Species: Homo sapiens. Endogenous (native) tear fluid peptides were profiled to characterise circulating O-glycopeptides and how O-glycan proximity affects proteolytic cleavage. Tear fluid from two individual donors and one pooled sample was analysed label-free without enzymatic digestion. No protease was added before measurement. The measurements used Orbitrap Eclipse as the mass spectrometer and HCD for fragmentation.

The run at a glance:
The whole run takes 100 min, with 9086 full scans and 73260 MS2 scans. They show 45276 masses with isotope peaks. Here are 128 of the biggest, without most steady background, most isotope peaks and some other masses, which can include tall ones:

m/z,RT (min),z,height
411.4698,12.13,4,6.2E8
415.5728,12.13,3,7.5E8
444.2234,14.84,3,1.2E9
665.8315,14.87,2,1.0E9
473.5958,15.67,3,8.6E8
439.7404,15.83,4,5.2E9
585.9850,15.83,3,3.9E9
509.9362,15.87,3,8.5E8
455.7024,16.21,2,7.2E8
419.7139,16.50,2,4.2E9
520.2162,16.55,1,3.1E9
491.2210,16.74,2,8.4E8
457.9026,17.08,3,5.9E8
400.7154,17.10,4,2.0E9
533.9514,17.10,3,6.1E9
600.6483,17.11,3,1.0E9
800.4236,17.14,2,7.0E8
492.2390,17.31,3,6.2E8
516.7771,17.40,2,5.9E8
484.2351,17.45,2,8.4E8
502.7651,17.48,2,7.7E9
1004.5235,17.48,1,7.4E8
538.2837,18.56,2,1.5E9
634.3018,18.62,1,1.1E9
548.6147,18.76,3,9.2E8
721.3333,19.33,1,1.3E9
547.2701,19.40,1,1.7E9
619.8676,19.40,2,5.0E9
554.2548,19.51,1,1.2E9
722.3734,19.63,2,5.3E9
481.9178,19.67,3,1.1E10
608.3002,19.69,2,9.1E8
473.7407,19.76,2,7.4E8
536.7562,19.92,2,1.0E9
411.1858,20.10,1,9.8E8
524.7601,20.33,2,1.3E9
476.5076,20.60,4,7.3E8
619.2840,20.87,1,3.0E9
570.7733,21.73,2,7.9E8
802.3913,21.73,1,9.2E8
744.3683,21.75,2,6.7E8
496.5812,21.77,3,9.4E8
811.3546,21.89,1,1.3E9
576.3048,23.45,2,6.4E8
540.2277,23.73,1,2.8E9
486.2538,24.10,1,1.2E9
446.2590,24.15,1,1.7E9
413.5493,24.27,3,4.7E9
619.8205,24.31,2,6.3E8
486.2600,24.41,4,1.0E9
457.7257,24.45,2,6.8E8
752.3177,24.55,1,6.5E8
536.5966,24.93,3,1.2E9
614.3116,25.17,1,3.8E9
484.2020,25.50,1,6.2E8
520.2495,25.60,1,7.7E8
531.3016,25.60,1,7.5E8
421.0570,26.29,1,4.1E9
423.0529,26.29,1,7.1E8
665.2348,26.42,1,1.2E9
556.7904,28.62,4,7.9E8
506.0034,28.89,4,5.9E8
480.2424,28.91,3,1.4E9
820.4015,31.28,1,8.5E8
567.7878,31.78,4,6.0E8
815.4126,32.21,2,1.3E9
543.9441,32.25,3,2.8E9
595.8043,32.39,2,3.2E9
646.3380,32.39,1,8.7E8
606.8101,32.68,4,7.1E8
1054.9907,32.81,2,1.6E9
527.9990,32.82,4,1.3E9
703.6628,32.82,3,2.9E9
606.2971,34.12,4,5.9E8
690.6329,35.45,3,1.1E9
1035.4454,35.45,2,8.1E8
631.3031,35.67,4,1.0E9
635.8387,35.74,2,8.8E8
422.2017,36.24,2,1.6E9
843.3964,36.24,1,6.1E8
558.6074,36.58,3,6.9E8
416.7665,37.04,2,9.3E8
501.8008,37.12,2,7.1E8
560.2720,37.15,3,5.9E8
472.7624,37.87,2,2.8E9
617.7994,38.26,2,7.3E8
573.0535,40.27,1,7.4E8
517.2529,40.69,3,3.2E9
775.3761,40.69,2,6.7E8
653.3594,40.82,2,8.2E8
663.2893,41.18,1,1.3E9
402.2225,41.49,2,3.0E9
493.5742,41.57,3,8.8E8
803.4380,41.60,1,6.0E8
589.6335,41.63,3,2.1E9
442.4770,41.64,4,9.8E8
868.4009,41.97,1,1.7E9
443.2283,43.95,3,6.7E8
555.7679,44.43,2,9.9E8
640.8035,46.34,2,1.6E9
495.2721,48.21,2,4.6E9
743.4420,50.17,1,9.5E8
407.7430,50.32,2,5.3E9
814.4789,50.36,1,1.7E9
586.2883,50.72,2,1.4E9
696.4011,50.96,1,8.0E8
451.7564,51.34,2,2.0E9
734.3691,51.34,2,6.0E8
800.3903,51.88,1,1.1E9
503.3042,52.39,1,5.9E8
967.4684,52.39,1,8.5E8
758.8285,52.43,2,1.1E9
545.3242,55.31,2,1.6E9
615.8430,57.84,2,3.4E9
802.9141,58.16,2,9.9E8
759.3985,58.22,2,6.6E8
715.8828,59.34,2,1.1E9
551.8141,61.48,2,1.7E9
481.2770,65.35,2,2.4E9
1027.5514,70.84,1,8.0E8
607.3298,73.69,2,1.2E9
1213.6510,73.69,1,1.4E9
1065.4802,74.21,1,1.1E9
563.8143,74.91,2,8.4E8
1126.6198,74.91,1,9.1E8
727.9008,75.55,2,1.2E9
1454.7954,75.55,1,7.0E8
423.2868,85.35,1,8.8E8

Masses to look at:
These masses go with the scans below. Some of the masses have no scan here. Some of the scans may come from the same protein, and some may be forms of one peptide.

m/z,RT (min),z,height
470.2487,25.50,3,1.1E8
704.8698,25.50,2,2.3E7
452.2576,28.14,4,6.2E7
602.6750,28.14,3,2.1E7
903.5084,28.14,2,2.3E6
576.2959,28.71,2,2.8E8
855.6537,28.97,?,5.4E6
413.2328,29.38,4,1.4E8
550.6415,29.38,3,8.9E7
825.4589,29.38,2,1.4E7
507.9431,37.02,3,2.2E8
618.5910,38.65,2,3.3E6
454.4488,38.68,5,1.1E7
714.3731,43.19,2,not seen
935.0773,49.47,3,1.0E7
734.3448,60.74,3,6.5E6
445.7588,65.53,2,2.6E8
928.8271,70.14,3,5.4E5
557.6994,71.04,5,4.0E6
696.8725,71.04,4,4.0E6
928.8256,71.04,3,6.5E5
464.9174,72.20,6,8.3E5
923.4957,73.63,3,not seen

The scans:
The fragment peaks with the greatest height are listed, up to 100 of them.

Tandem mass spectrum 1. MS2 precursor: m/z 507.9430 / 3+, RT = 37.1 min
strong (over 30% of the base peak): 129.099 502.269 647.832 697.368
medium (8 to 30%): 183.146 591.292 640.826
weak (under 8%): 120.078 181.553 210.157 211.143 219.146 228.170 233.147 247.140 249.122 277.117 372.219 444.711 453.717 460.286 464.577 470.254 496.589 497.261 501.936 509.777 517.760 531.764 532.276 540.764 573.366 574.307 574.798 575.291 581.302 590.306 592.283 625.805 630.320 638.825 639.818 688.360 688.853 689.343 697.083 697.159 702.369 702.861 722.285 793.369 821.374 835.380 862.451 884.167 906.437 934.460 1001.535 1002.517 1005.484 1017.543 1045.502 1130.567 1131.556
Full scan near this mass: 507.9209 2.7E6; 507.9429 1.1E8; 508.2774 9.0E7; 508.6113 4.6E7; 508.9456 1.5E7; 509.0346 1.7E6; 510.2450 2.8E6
Fragment ions: 120.08 imm. F | 210.16 b2-H2O | 211.14 b2-NH3 | 228.17 b2 | 233.15 y2 | 249.12 int FE-CO | 277.12 int FE | 372.22 y3-NH3 | 460.29 y4 | 501.94 precursor-H2O(3+) | 502.27 precursor-NH3(3+) | 509.78 y8(2+) | 531.76 b8(2+) | 573.37 y5 | 574.31 y9(2+) | 638.83 y10-H2O(2+) | 647.83 y10(2+) | 688.36 y11-H2O(2+) | 688.85 y11-NH3(2+) | 697.37 y11(2+) | 862.45 y7 | 1001.54 y8-NH3 | 1045.50 b8-NH3 | 1130.57 y9-NH3
Match: KVFERC(+57.02)ELARTL 99%
Protein: Lysozyme C (LYZ, P61626)

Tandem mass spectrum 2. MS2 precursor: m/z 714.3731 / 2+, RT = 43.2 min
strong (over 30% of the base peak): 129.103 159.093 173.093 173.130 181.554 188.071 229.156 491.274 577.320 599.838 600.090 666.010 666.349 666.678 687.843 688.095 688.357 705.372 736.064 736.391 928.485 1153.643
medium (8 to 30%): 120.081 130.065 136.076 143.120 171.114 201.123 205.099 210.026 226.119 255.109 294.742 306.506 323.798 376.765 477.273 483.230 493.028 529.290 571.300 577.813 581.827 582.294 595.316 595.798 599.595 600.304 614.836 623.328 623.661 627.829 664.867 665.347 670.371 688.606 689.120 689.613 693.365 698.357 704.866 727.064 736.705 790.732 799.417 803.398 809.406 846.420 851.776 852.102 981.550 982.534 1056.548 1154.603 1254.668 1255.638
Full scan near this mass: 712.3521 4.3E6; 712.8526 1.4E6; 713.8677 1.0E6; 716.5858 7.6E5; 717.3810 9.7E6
Fragment ions: -
Match: no reliable match

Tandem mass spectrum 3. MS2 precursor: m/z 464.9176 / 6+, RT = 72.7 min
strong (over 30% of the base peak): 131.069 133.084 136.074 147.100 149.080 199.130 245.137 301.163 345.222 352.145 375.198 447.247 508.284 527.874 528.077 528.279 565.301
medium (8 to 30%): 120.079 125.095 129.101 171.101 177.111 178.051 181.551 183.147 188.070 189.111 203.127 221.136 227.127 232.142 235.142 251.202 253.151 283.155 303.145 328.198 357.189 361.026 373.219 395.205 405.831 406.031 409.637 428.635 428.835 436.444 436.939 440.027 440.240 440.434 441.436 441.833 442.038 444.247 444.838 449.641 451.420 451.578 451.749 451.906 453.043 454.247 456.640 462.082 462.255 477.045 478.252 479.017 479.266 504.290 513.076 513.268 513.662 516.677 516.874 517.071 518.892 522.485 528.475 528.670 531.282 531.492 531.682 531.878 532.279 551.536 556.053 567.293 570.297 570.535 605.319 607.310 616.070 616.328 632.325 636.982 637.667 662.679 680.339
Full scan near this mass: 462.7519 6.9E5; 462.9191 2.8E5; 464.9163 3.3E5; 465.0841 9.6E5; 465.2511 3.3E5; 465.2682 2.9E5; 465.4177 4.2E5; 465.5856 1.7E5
Fragment ions: 120.08 imm. F | 136.07 imm. Y | 283.16 y5(2+) | 328.20 y3-NH3 | 345.22 y3 | 454.25 precursor-CH4SO(6+) | 462.08 precursor-NH3(6+) | 504.29 b4 | 508.28 y4 | 565.30 y5 | 567.29 b9(2+) | 632.33 y11-H2O(2+) | 680.34 y6
Match: KVFERC(+57.02)ELARTLKRLGM(+15.99)DGYRGI 90%
Protein: Lysozyme C (LYZ, P61626)

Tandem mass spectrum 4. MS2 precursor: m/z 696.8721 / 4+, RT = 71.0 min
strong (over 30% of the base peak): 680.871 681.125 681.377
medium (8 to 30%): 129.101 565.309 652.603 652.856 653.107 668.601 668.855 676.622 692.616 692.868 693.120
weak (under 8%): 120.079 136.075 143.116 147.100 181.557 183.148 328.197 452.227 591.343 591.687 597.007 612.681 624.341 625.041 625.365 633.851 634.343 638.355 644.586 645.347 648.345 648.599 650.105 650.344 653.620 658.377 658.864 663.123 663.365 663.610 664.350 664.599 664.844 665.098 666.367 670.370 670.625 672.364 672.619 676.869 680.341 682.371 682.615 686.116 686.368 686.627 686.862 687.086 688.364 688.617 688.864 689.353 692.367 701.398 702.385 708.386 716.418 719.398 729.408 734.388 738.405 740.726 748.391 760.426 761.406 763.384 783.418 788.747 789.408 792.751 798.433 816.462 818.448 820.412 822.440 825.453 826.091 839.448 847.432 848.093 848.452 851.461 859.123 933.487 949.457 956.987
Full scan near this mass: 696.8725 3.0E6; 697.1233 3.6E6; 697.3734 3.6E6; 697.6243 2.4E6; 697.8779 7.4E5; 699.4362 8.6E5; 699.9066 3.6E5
Fragment ions: 120.08 imm. F | 136.08 imm. Y | 328.20 y3-NH3 | 565.31 y5 | 612.68 y16(3+) | 645.35 b10(2+) | 680.34 y6 | 680.87 precursor-CH4SO(4+) | 681.13 precursor-CH4SO(4+) isotope | 681.38 precursor-CH4SO(4+) 2nd isotope | 686.86 b11-H2O(2+) | 688.86 y12-H2O(2+) | 692.37 precursor-H2O(4+) | 692.62 precursor-NH3(4+) | 692.87 precursor-NH3(4+) isotope | 693.12 precursor-NH3(4+) 2nd isotope | 702.39 b17(3+) | 740.73 b18(3+) | 816.46 b13(2+) | 820.41 b6 | 949.46 b7
Match: KVFERC(+57.02)ELARTLKRLGM(+15.99)DGYRGI 90%
Protein: Lysozyme C (LYZ, P61626)

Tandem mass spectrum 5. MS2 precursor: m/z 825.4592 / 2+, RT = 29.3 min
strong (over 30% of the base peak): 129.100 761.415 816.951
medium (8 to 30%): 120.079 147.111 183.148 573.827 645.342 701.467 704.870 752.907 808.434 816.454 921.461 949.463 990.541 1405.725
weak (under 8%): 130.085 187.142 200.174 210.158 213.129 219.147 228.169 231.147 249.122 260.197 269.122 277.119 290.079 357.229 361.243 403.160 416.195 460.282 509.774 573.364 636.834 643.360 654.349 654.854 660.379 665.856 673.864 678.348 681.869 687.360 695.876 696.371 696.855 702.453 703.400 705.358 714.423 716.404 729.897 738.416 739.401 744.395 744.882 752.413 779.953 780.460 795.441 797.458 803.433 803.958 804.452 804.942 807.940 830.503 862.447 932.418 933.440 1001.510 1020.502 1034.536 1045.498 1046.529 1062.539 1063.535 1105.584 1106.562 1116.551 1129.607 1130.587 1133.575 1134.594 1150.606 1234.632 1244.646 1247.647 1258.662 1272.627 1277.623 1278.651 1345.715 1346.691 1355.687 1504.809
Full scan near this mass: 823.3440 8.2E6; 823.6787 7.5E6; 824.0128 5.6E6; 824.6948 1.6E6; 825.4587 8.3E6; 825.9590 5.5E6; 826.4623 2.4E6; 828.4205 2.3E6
Against scan 1, this peptide measures about 128.10 Da heavier. Recurring here: that scan's b2. Moved by the same mass, divided by the ion's charge: that scan's y2 to 361.24 (y3 here), y5 to 701.47 (y6 here), y7 to 990.54 (y8 here), y8(2+) to 573.83 (y9(2+) here), y11(2+) to 761.42 (y12(2+) here).
Fragment ions: 120.08 imm. F | 129.10 y1-H2O | 130.09 y1-NH3 | 147.11 y1 | 200.17 a2 | 210.16 b2-H2O | 228.17 b2 | 249.12 int FE-CO | 260.20 y2 | 277.12 int FE | 290.08 int C(+57.02)E | 357.23 b3-H2O | 361.24 y3 | 573.83 y9(2+) | 636.83 b10-NH3(2+) | 643.36 b5-NH3 | 645.34 b10(2+) | 660.38 b5 | 687.36 b11-NH3(2+) | 695.88 b11(2+) | 701.47 y6 | 752.41 b12(2+) | 752.91 y12-NH3(2+) | 761.42 y12(2+) | 816.45 precursor-H2O(2+) | 816.95 precursor-NH3(2+) | 830.50 y7 | 921.46 a7 | 932.42 b7-NH3 | 949.46 b7 | 990.54 y8 | 1045.50 b8-NH3 | 1062.54 b8 | 1063.54 b8 isotope | 1105.58 a9 | 1116.55 b9-NH3 | 1129.61 y9-NH3 | 1133.58 b9 | 1258.66 y10-NH3 | 1272.63 b10-NH3 | 1405.73 y11-NH3 | 1504.81 y12-NH3
Match: KVFERC(+57.02)ELARTLK 99%
Protein: Lysozyme C (LYZ, P61626)

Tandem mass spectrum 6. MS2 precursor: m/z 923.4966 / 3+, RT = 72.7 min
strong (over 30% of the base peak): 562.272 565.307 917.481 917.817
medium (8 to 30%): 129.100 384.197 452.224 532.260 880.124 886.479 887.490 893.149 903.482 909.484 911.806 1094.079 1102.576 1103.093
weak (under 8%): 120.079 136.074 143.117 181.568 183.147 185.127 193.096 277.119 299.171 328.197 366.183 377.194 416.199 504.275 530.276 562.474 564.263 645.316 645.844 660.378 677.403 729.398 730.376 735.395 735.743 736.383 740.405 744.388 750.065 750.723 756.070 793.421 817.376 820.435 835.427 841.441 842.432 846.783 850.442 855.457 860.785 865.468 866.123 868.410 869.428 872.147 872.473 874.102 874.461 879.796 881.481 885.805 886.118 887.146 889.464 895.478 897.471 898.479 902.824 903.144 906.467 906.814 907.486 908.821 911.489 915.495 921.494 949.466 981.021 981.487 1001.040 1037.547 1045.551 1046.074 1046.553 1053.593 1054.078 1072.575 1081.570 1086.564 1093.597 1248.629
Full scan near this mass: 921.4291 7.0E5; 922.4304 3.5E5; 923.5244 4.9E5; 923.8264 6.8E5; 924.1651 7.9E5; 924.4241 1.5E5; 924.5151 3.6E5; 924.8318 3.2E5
Fragment ions: 120.08 imm. F | 136.07 imm. Y | 328.20 y3-NH3 | 377.19 int GYR | 504.28 b4 | 565.31 y5 | 660.38 b5 | 740.41 y13(2+) | 868.41 y8 | 917.48 precursor-H2O(3+) | 917.82 precursor-NH3(3+) | 949.47 b7 | 981.49 y9 | 1046.55 y18-NH3(2+) | 1093.60 b18-H2O(2+) | 1094.08 b18-NH3(2+) | 1102.58 b18(2+) | 1248.63 y11-NH3
Match: KVFERC(+57.02)ELARTLKRLGMDGYRGI 90%
Protein: Lysozyme C (LYZ, P61626)

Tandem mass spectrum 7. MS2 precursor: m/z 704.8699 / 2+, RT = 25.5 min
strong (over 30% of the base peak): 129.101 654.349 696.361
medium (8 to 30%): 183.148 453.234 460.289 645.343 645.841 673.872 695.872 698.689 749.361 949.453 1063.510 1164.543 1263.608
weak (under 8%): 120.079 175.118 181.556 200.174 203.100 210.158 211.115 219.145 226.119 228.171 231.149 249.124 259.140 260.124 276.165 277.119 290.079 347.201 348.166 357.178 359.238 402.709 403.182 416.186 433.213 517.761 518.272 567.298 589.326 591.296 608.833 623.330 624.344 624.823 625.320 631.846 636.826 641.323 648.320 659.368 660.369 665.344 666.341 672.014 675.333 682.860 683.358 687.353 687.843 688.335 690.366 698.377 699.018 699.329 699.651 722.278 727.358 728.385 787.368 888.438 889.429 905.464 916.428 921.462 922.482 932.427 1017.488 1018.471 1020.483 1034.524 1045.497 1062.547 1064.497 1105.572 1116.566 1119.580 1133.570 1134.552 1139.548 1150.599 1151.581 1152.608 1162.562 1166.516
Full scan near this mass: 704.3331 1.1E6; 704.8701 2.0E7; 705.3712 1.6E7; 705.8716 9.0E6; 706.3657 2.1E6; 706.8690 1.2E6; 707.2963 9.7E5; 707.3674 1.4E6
Against scan 1, this peptide measures about 113.08 Da lighter. The peaks in common include scan 1's b2. Moved by the same mass, divided by the ion's charge: scan 1's y4 to 347.20 (y3 here), y5 to 460.29 (y4 here), y7 to 749.36 (y6 here), y8(2+) to 453.23 (y7(2+) here), y9(2+) to 517.76 (y8(2+) here).
Fragment ions: 120.08 imm. F | 200.17 a2 | 210.16 b2-H2O | 228.17 b2 | 259.14 y2-NH3 | 276.17 y2 | 347.20 y3 | 453.23 y7(2+) | 460.29 y4 | 517.76 y8(2+) | 567.30 b9(2+) | 589.33 y5 | 591.30 y9(2+) | 636.83 b10-NH3(2+) | 645.34 b10(2+) | 645.84 b10(2+) isotope | 695.87 precursor-H2O(2+) | 696.36 precursor-NH3(2+) | 749.36 y6 | 888.44 y7-NH3 | 905.46 y7 | 921.46 a7 | 932.43 b7-NH3 | 949.45 b7 | 1017.49 y8-NH3 | 1034.52 y8 | 1045.50 b8-NH3 | 1062.55 b8 | 1116.57 b9-NH3 | 1133.57 b9 | 1164.54 y9-NH3 | 1263.61 y10-NH3
Match: KVFERC(+57.02)ELART 99%
Protein: Lysozyme C (LYZ, P61626)

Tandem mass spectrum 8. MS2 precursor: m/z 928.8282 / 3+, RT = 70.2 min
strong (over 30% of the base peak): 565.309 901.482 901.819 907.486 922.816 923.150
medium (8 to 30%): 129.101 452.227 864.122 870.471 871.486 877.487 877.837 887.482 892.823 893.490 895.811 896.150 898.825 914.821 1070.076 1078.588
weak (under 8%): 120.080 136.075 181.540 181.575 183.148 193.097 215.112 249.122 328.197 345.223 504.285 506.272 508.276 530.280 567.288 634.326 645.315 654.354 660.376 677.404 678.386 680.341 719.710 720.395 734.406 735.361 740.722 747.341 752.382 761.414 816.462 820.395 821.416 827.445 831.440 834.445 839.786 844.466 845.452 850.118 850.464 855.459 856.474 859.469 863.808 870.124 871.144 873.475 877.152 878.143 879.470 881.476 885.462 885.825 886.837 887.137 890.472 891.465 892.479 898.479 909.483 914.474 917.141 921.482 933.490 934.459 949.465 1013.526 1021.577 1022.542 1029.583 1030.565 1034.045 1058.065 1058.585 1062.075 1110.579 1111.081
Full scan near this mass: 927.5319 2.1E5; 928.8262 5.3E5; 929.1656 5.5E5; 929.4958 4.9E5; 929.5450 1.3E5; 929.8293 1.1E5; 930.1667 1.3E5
Same neutral mass as scan 3, at another charge, but 3 min earlier. The peaks in common include scan 3's b4, b9(2+), y3, y5 and y6.
Fragment ions: 120.08 imm. F | 136.08 imm. Y | 328.20 y3-NH3 | 345.22 y3 | 504.29 b4 | 565.31 y5 | 567.29 b9(2+) | 660.38 b5 | 680.34 y6 | 816.46 b13(2+) | 820.40 y8-CH4SO | 922.82 precursor-H2O(3+) | 923.15 precursor-NH3(3+) | 949.47 b7 | 1110.58 b18(2+) | 1111.08 b18(2+) isotope
Match: KVFERC(+57.02)ELARTLKRLGM(+15.99)DGYRGI 90%
Protein: Lysozyme C (LYZ, P61626)

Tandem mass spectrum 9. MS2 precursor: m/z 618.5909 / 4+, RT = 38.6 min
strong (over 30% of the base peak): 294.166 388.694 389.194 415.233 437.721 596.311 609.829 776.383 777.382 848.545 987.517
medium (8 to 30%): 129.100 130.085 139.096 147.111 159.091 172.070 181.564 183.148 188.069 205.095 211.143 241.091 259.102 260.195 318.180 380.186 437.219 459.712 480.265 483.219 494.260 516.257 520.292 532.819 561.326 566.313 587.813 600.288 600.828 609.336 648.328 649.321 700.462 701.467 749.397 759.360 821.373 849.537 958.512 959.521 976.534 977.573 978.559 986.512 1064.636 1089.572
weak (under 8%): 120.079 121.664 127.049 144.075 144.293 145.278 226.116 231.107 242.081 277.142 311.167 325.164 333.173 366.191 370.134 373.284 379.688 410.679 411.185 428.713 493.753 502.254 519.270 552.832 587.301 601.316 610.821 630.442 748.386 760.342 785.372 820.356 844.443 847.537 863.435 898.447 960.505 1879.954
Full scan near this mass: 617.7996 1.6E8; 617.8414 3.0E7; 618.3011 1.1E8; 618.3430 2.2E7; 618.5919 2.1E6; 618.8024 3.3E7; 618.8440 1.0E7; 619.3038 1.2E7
Fragment ions: -
Match: unidentified

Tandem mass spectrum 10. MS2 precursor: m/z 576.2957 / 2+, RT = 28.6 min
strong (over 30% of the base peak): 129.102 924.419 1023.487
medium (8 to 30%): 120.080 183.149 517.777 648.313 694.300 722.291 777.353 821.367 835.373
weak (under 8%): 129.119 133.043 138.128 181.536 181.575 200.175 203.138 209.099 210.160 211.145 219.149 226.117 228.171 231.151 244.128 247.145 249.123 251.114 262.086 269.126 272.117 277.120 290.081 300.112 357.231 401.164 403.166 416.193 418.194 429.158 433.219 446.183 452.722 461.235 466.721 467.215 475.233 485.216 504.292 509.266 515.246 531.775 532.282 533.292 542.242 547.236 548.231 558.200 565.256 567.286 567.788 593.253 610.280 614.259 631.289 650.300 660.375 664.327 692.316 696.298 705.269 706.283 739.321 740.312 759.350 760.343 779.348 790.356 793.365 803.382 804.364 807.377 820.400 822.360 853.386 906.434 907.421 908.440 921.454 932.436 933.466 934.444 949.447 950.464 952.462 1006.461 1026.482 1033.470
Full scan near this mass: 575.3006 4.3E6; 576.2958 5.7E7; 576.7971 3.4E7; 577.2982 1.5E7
Relative to scan 7, this peptide measures about 257.15 Da lighter. Recurring here: scan 7's b2 and b7. Shifted by that mass: scan 7's y4 to 203.14 (y2 here), y7 to 648.31 (y5 here).
Fragment ions: 120.08 imm. F | 133.04 imm. C(cam) | 200.18 a2 | 203.14 y2 | 210.16 b2-H2O | 211.15 b2-NH3 | 219.15 int VF-CO | 228.17 b2 | 244.13 b4-NH3(2+) | 247.15 int VF | 262.09 int C(+57.02)E-CO | 290.08 int C(+57.02)E | 357.23 b3-H2O | 403.17 int C(+57.02)EL | 433.22 int FER | 446.18 int ERC(+57.02) | 466.72 b7-NH3(2+) | 475.23 b7(2+) | 531.78 b8(2+) | 532.28 int VFER | 567.29 precursor-H2O(2+) | 567.79 precursor-NH3(2+) | 631.29 y5-NH3 | 648.31 y5 | 660.38 b5 | 759.35 y6-H2O | 760.34 y6-NH3 | 777.35 y6 | 803.38 b6-NH3 | 820.40 b6 | 921.45 a7 | 924.42 y7 | 932.44 b7-NH3 | 949.45 b7 | 1006.46 y8-NH3 | 1023.49 y8
Match: KVFERC(+57.02)ELA 99%
Protein: Lysozyme C (LYZ, P61626)

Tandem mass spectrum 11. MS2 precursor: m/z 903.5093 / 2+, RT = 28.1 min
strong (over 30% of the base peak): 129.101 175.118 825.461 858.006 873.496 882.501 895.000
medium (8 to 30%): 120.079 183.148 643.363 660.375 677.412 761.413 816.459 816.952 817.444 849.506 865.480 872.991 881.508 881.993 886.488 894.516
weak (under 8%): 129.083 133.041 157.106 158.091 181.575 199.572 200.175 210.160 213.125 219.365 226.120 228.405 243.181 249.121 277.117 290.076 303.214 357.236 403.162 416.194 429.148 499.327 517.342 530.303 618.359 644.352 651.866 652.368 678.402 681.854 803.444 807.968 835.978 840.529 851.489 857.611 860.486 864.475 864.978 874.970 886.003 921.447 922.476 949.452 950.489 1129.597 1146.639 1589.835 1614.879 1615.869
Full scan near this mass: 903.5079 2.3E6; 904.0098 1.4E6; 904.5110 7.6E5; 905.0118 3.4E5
Relative to scan 5, the neutral mass is about 156.10 Da heavier. Recurring here: scan 5's b5 and b7. Shifted by that mass, divided by the ion's charge: that scan's y1 to 303.21 (y2 here), y3 to 517.34 (y4 here), y8 to 1146.64 (y9 here), y9(2+) to 651.87 (y10(2+) here).
Fragment ions: 120.08 imm. F | 133.04 imm. C(cam) | 157.11 y1-H2O | 158.09 y1-NH3 | 175.12 y1 | 200.18 a2 | 210.16 b2-H2O | 303.21 y2 | 403.16 int C(+57.02)EL | 499.33 y4-H2O | 517.34 y4 | 643.36 b5-NH3 | 651.87 y10(2+) | 652.37 y10(2+) isotope | 660.38 b5 | 816.46 b13(2+) | 840.53 y7-NH3 | 894.52 precursor-H2O(2+) | 895.00 precursor-NH3(2+) | 949.45 b7 | 1129.60 y9-NH3 | 1146.64 y9 | 1614.88 b13-NH3 | 1615.87 b13-NH3 isotope
Match: KVFERC(+57.02)ELARTLKR 90%
Protein: Lysozyme C (LYZ, P61626)

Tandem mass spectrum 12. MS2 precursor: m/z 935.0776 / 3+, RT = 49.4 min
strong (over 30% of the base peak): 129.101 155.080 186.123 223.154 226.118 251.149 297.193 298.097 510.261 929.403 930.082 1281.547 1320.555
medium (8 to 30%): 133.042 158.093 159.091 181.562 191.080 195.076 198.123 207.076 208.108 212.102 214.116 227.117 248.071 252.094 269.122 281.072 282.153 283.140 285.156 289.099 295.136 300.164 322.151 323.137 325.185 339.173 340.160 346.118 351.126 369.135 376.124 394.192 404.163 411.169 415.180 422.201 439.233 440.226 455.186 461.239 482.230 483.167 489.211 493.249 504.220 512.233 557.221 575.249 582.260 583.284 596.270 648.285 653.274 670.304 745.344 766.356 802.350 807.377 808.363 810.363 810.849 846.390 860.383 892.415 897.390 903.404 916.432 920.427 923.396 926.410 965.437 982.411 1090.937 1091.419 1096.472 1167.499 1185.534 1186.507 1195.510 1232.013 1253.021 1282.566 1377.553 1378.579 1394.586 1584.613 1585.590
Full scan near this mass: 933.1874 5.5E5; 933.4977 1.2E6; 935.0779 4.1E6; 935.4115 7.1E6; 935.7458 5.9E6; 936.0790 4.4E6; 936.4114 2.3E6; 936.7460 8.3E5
Fragment ions: -
Match: no reliable match

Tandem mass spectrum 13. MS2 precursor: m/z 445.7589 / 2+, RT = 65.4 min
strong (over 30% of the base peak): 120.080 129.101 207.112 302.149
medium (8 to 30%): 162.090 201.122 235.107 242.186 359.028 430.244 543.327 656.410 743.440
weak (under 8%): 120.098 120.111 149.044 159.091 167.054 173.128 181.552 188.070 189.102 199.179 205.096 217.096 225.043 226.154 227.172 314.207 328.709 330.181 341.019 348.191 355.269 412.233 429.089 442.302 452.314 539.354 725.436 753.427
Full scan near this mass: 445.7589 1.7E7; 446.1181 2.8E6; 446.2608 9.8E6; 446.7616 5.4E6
Fragment ions: -
Match: no peptide assigned

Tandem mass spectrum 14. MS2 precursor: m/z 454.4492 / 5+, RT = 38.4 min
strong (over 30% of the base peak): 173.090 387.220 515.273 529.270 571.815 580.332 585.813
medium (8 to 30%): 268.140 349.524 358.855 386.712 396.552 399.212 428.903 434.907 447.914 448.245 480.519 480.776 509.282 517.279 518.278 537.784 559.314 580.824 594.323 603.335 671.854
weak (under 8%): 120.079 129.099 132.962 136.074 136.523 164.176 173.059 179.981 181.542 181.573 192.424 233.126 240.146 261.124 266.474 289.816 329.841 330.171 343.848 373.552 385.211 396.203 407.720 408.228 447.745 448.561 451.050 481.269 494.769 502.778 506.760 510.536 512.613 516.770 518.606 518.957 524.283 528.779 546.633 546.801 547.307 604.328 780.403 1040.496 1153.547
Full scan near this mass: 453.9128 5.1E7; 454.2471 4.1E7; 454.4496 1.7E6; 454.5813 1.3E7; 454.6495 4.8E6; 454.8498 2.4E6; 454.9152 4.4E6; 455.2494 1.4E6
Fragment ions: -
Match: unknown

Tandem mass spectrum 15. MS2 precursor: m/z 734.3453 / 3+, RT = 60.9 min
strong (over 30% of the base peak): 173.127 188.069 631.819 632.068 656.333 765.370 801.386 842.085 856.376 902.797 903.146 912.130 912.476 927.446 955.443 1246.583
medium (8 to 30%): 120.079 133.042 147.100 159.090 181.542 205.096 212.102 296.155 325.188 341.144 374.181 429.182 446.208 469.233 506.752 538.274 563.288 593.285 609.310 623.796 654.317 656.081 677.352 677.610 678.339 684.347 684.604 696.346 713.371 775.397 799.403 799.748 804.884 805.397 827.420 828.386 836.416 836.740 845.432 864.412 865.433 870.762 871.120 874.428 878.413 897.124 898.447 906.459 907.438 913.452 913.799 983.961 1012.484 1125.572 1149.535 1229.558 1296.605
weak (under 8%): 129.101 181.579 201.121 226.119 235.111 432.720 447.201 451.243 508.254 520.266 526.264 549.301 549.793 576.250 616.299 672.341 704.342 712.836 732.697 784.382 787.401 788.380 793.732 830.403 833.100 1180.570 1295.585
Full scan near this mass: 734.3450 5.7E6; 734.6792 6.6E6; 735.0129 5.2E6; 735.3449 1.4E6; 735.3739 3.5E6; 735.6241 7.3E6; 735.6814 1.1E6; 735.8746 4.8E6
Fragment ions: 623.80 b12(2+) | 799.40 y14(2+) | 898.45 y7 | 1012.48 y9 | 1125.57 y10 | 1229.56 b12-NH3 | 1246.58 b12
Match: SDSGEQKNMVIGGYYPYPPV 30%
Protein: RPA-related protein RADX (RADX, Q6NSI4), if the peptide is right

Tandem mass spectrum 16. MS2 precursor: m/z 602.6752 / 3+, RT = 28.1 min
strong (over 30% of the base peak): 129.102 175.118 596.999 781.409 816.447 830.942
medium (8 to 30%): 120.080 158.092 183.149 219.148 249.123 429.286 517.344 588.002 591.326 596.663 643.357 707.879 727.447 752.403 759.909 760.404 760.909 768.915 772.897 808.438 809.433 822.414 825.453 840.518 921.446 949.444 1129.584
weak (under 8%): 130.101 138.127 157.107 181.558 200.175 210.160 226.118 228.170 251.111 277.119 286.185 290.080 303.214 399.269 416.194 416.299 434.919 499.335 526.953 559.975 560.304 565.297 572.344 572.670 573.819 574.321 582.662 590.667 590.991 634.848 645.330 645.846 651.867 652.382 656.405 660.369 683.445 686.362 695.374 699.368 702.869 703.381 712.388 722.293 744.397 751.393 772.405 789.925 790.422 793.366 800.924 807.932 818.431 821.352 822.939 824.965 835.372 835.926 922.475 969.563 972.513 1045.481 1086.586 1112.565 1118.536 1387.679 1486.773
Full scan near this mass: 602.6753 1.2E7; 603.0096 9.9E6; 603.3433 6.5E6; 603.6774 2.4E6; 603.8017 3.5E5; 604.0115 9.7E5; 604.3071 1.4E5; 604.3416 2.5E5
The same neutral mass as scan 11, in a different charge state and at about the same time. Shared peaks include scan 11's b5, b7, b13(2+), y1, y2, y4 and y10(2+).
Fragment ions: 120.08 imm. F | 157.11 y1-H2O | 158.09 y1-NH3 | 175.12 y1 | 200.18 a2 | 210.16 b2-H2O | 228.17 b2 | 286.19 y2-NH3 | 290.08 int C(+57.02)E | 303.21 y2 | 399.27 y3-NH3 | 416.30 y3 | 429.29 y7(2+) | 499.34 y4-H2O | 517.34 y4 | 526.95 y12(3+) | 559.98 y13(3+) | 560.30 y13(3+) isotope | 565.30 y9-NH3(2+) | 573.82 y9(2+) | 574.32 y9(2+) isotope | 596.66 precursor-H2O(3+) | 597.00 precursor-NH3(3+) | 643.36 b5-NH3 | 645.33 b10(2+) | 651.87 y10(2+) | 656.41 y5-NH3 | 660.37 b5 | 707.88 y11-NH3(2+) | 727.45 y6-NH3 | 752.40 b12(2+) | 781.41 y12-NH3(2+) | 789.93 y12(2+) | 790.42 y12(2+) isotope | 807.93 b13-NH3(2+) | 808.44 b13-NH3(2+) isotope | 816.45 b13(2+) | 830.94 y13-NH3(2+) | 949.44 b7 | 969.56 y8-NH3 | 1129.58 y9-NH3 | 1486.77 b12-NH3
Match: KVFERC(+57.02)ELARTLKR 99%
Protein: Lysozyme C (LYZ, P61626)

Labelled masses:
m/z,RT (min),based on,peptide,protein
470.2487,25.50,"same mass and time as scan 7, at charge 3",KVFERC(+57.02)ELART,LYZ
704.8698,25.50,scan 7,KVFERC(+57.02)ELART,LYZ
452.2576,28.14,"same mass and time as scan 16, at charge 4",KVFERC(+57.02)ELARTLKR,LYZ
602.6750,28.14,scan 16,KVFERC(+57.02)ELARTLKR,LYZ
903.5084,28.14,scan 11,KVFERC(+57.02)ELARTLKR,LYZ
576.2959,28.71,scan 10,KVFERC(+57.02)ELA,LYZ
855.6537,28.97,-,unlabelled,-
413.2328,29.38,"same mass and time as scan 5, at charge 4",KVFERC(+57.02)ELARTLK,LYZ
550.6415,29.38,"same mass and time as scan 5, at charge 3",KVFERC(+57.02)ELARTLK,LYZ
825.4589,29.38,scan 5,KVFERC(+57.02)ELARTLK,LYZ
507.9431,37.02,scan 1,KVFERC(+57.02)ELARTL,LYZ
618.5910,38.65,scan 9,unlabelled,-
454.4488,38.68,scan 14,unlabelled,-
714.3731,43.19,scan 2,unlabelled,-
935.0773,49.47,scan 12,unlabelled,-
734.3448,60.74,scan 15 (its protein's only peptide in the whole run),SDSGEQKNMVIGGYYPYPPV (only a guess),"RADX, if the peptide is right (rests on one peptide)"
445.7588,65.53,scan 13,unlabelled,-
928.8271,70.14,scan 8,KVFERC(+57.02)ELARTLKRLGM(+15.99)DGYRGI,LYZ
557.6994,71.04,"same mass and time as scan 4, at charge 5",KVFERC(+57.02)ELARTLKRLGM(+15.99)DGYRGI,LYZ
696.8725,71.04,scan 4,KVFERC(+57.02)ELARTLKRLGM(+15.99)DGYRGI,LYZ
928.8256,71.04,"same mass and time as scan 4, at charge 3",KVFERC(+57.02)ELARTLKRLGM(+15.99)DGYRGI,LYZ
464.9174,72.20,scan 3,KVFERC(+57.02)ELARTLKRLGM(+15.99)DGYRGI,LYZ
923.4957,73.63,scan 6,KVFERC(+57.02)ELARTLKRLGMDGYRGI,LYZ

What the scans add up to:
- Scans 1, 3, 4, 5, 6, 7, 8, 10, 11 and 16: 6 peptides of Lysozyme C (LYZ, P61626). These scans cover residues 19-41 of its 148 residues.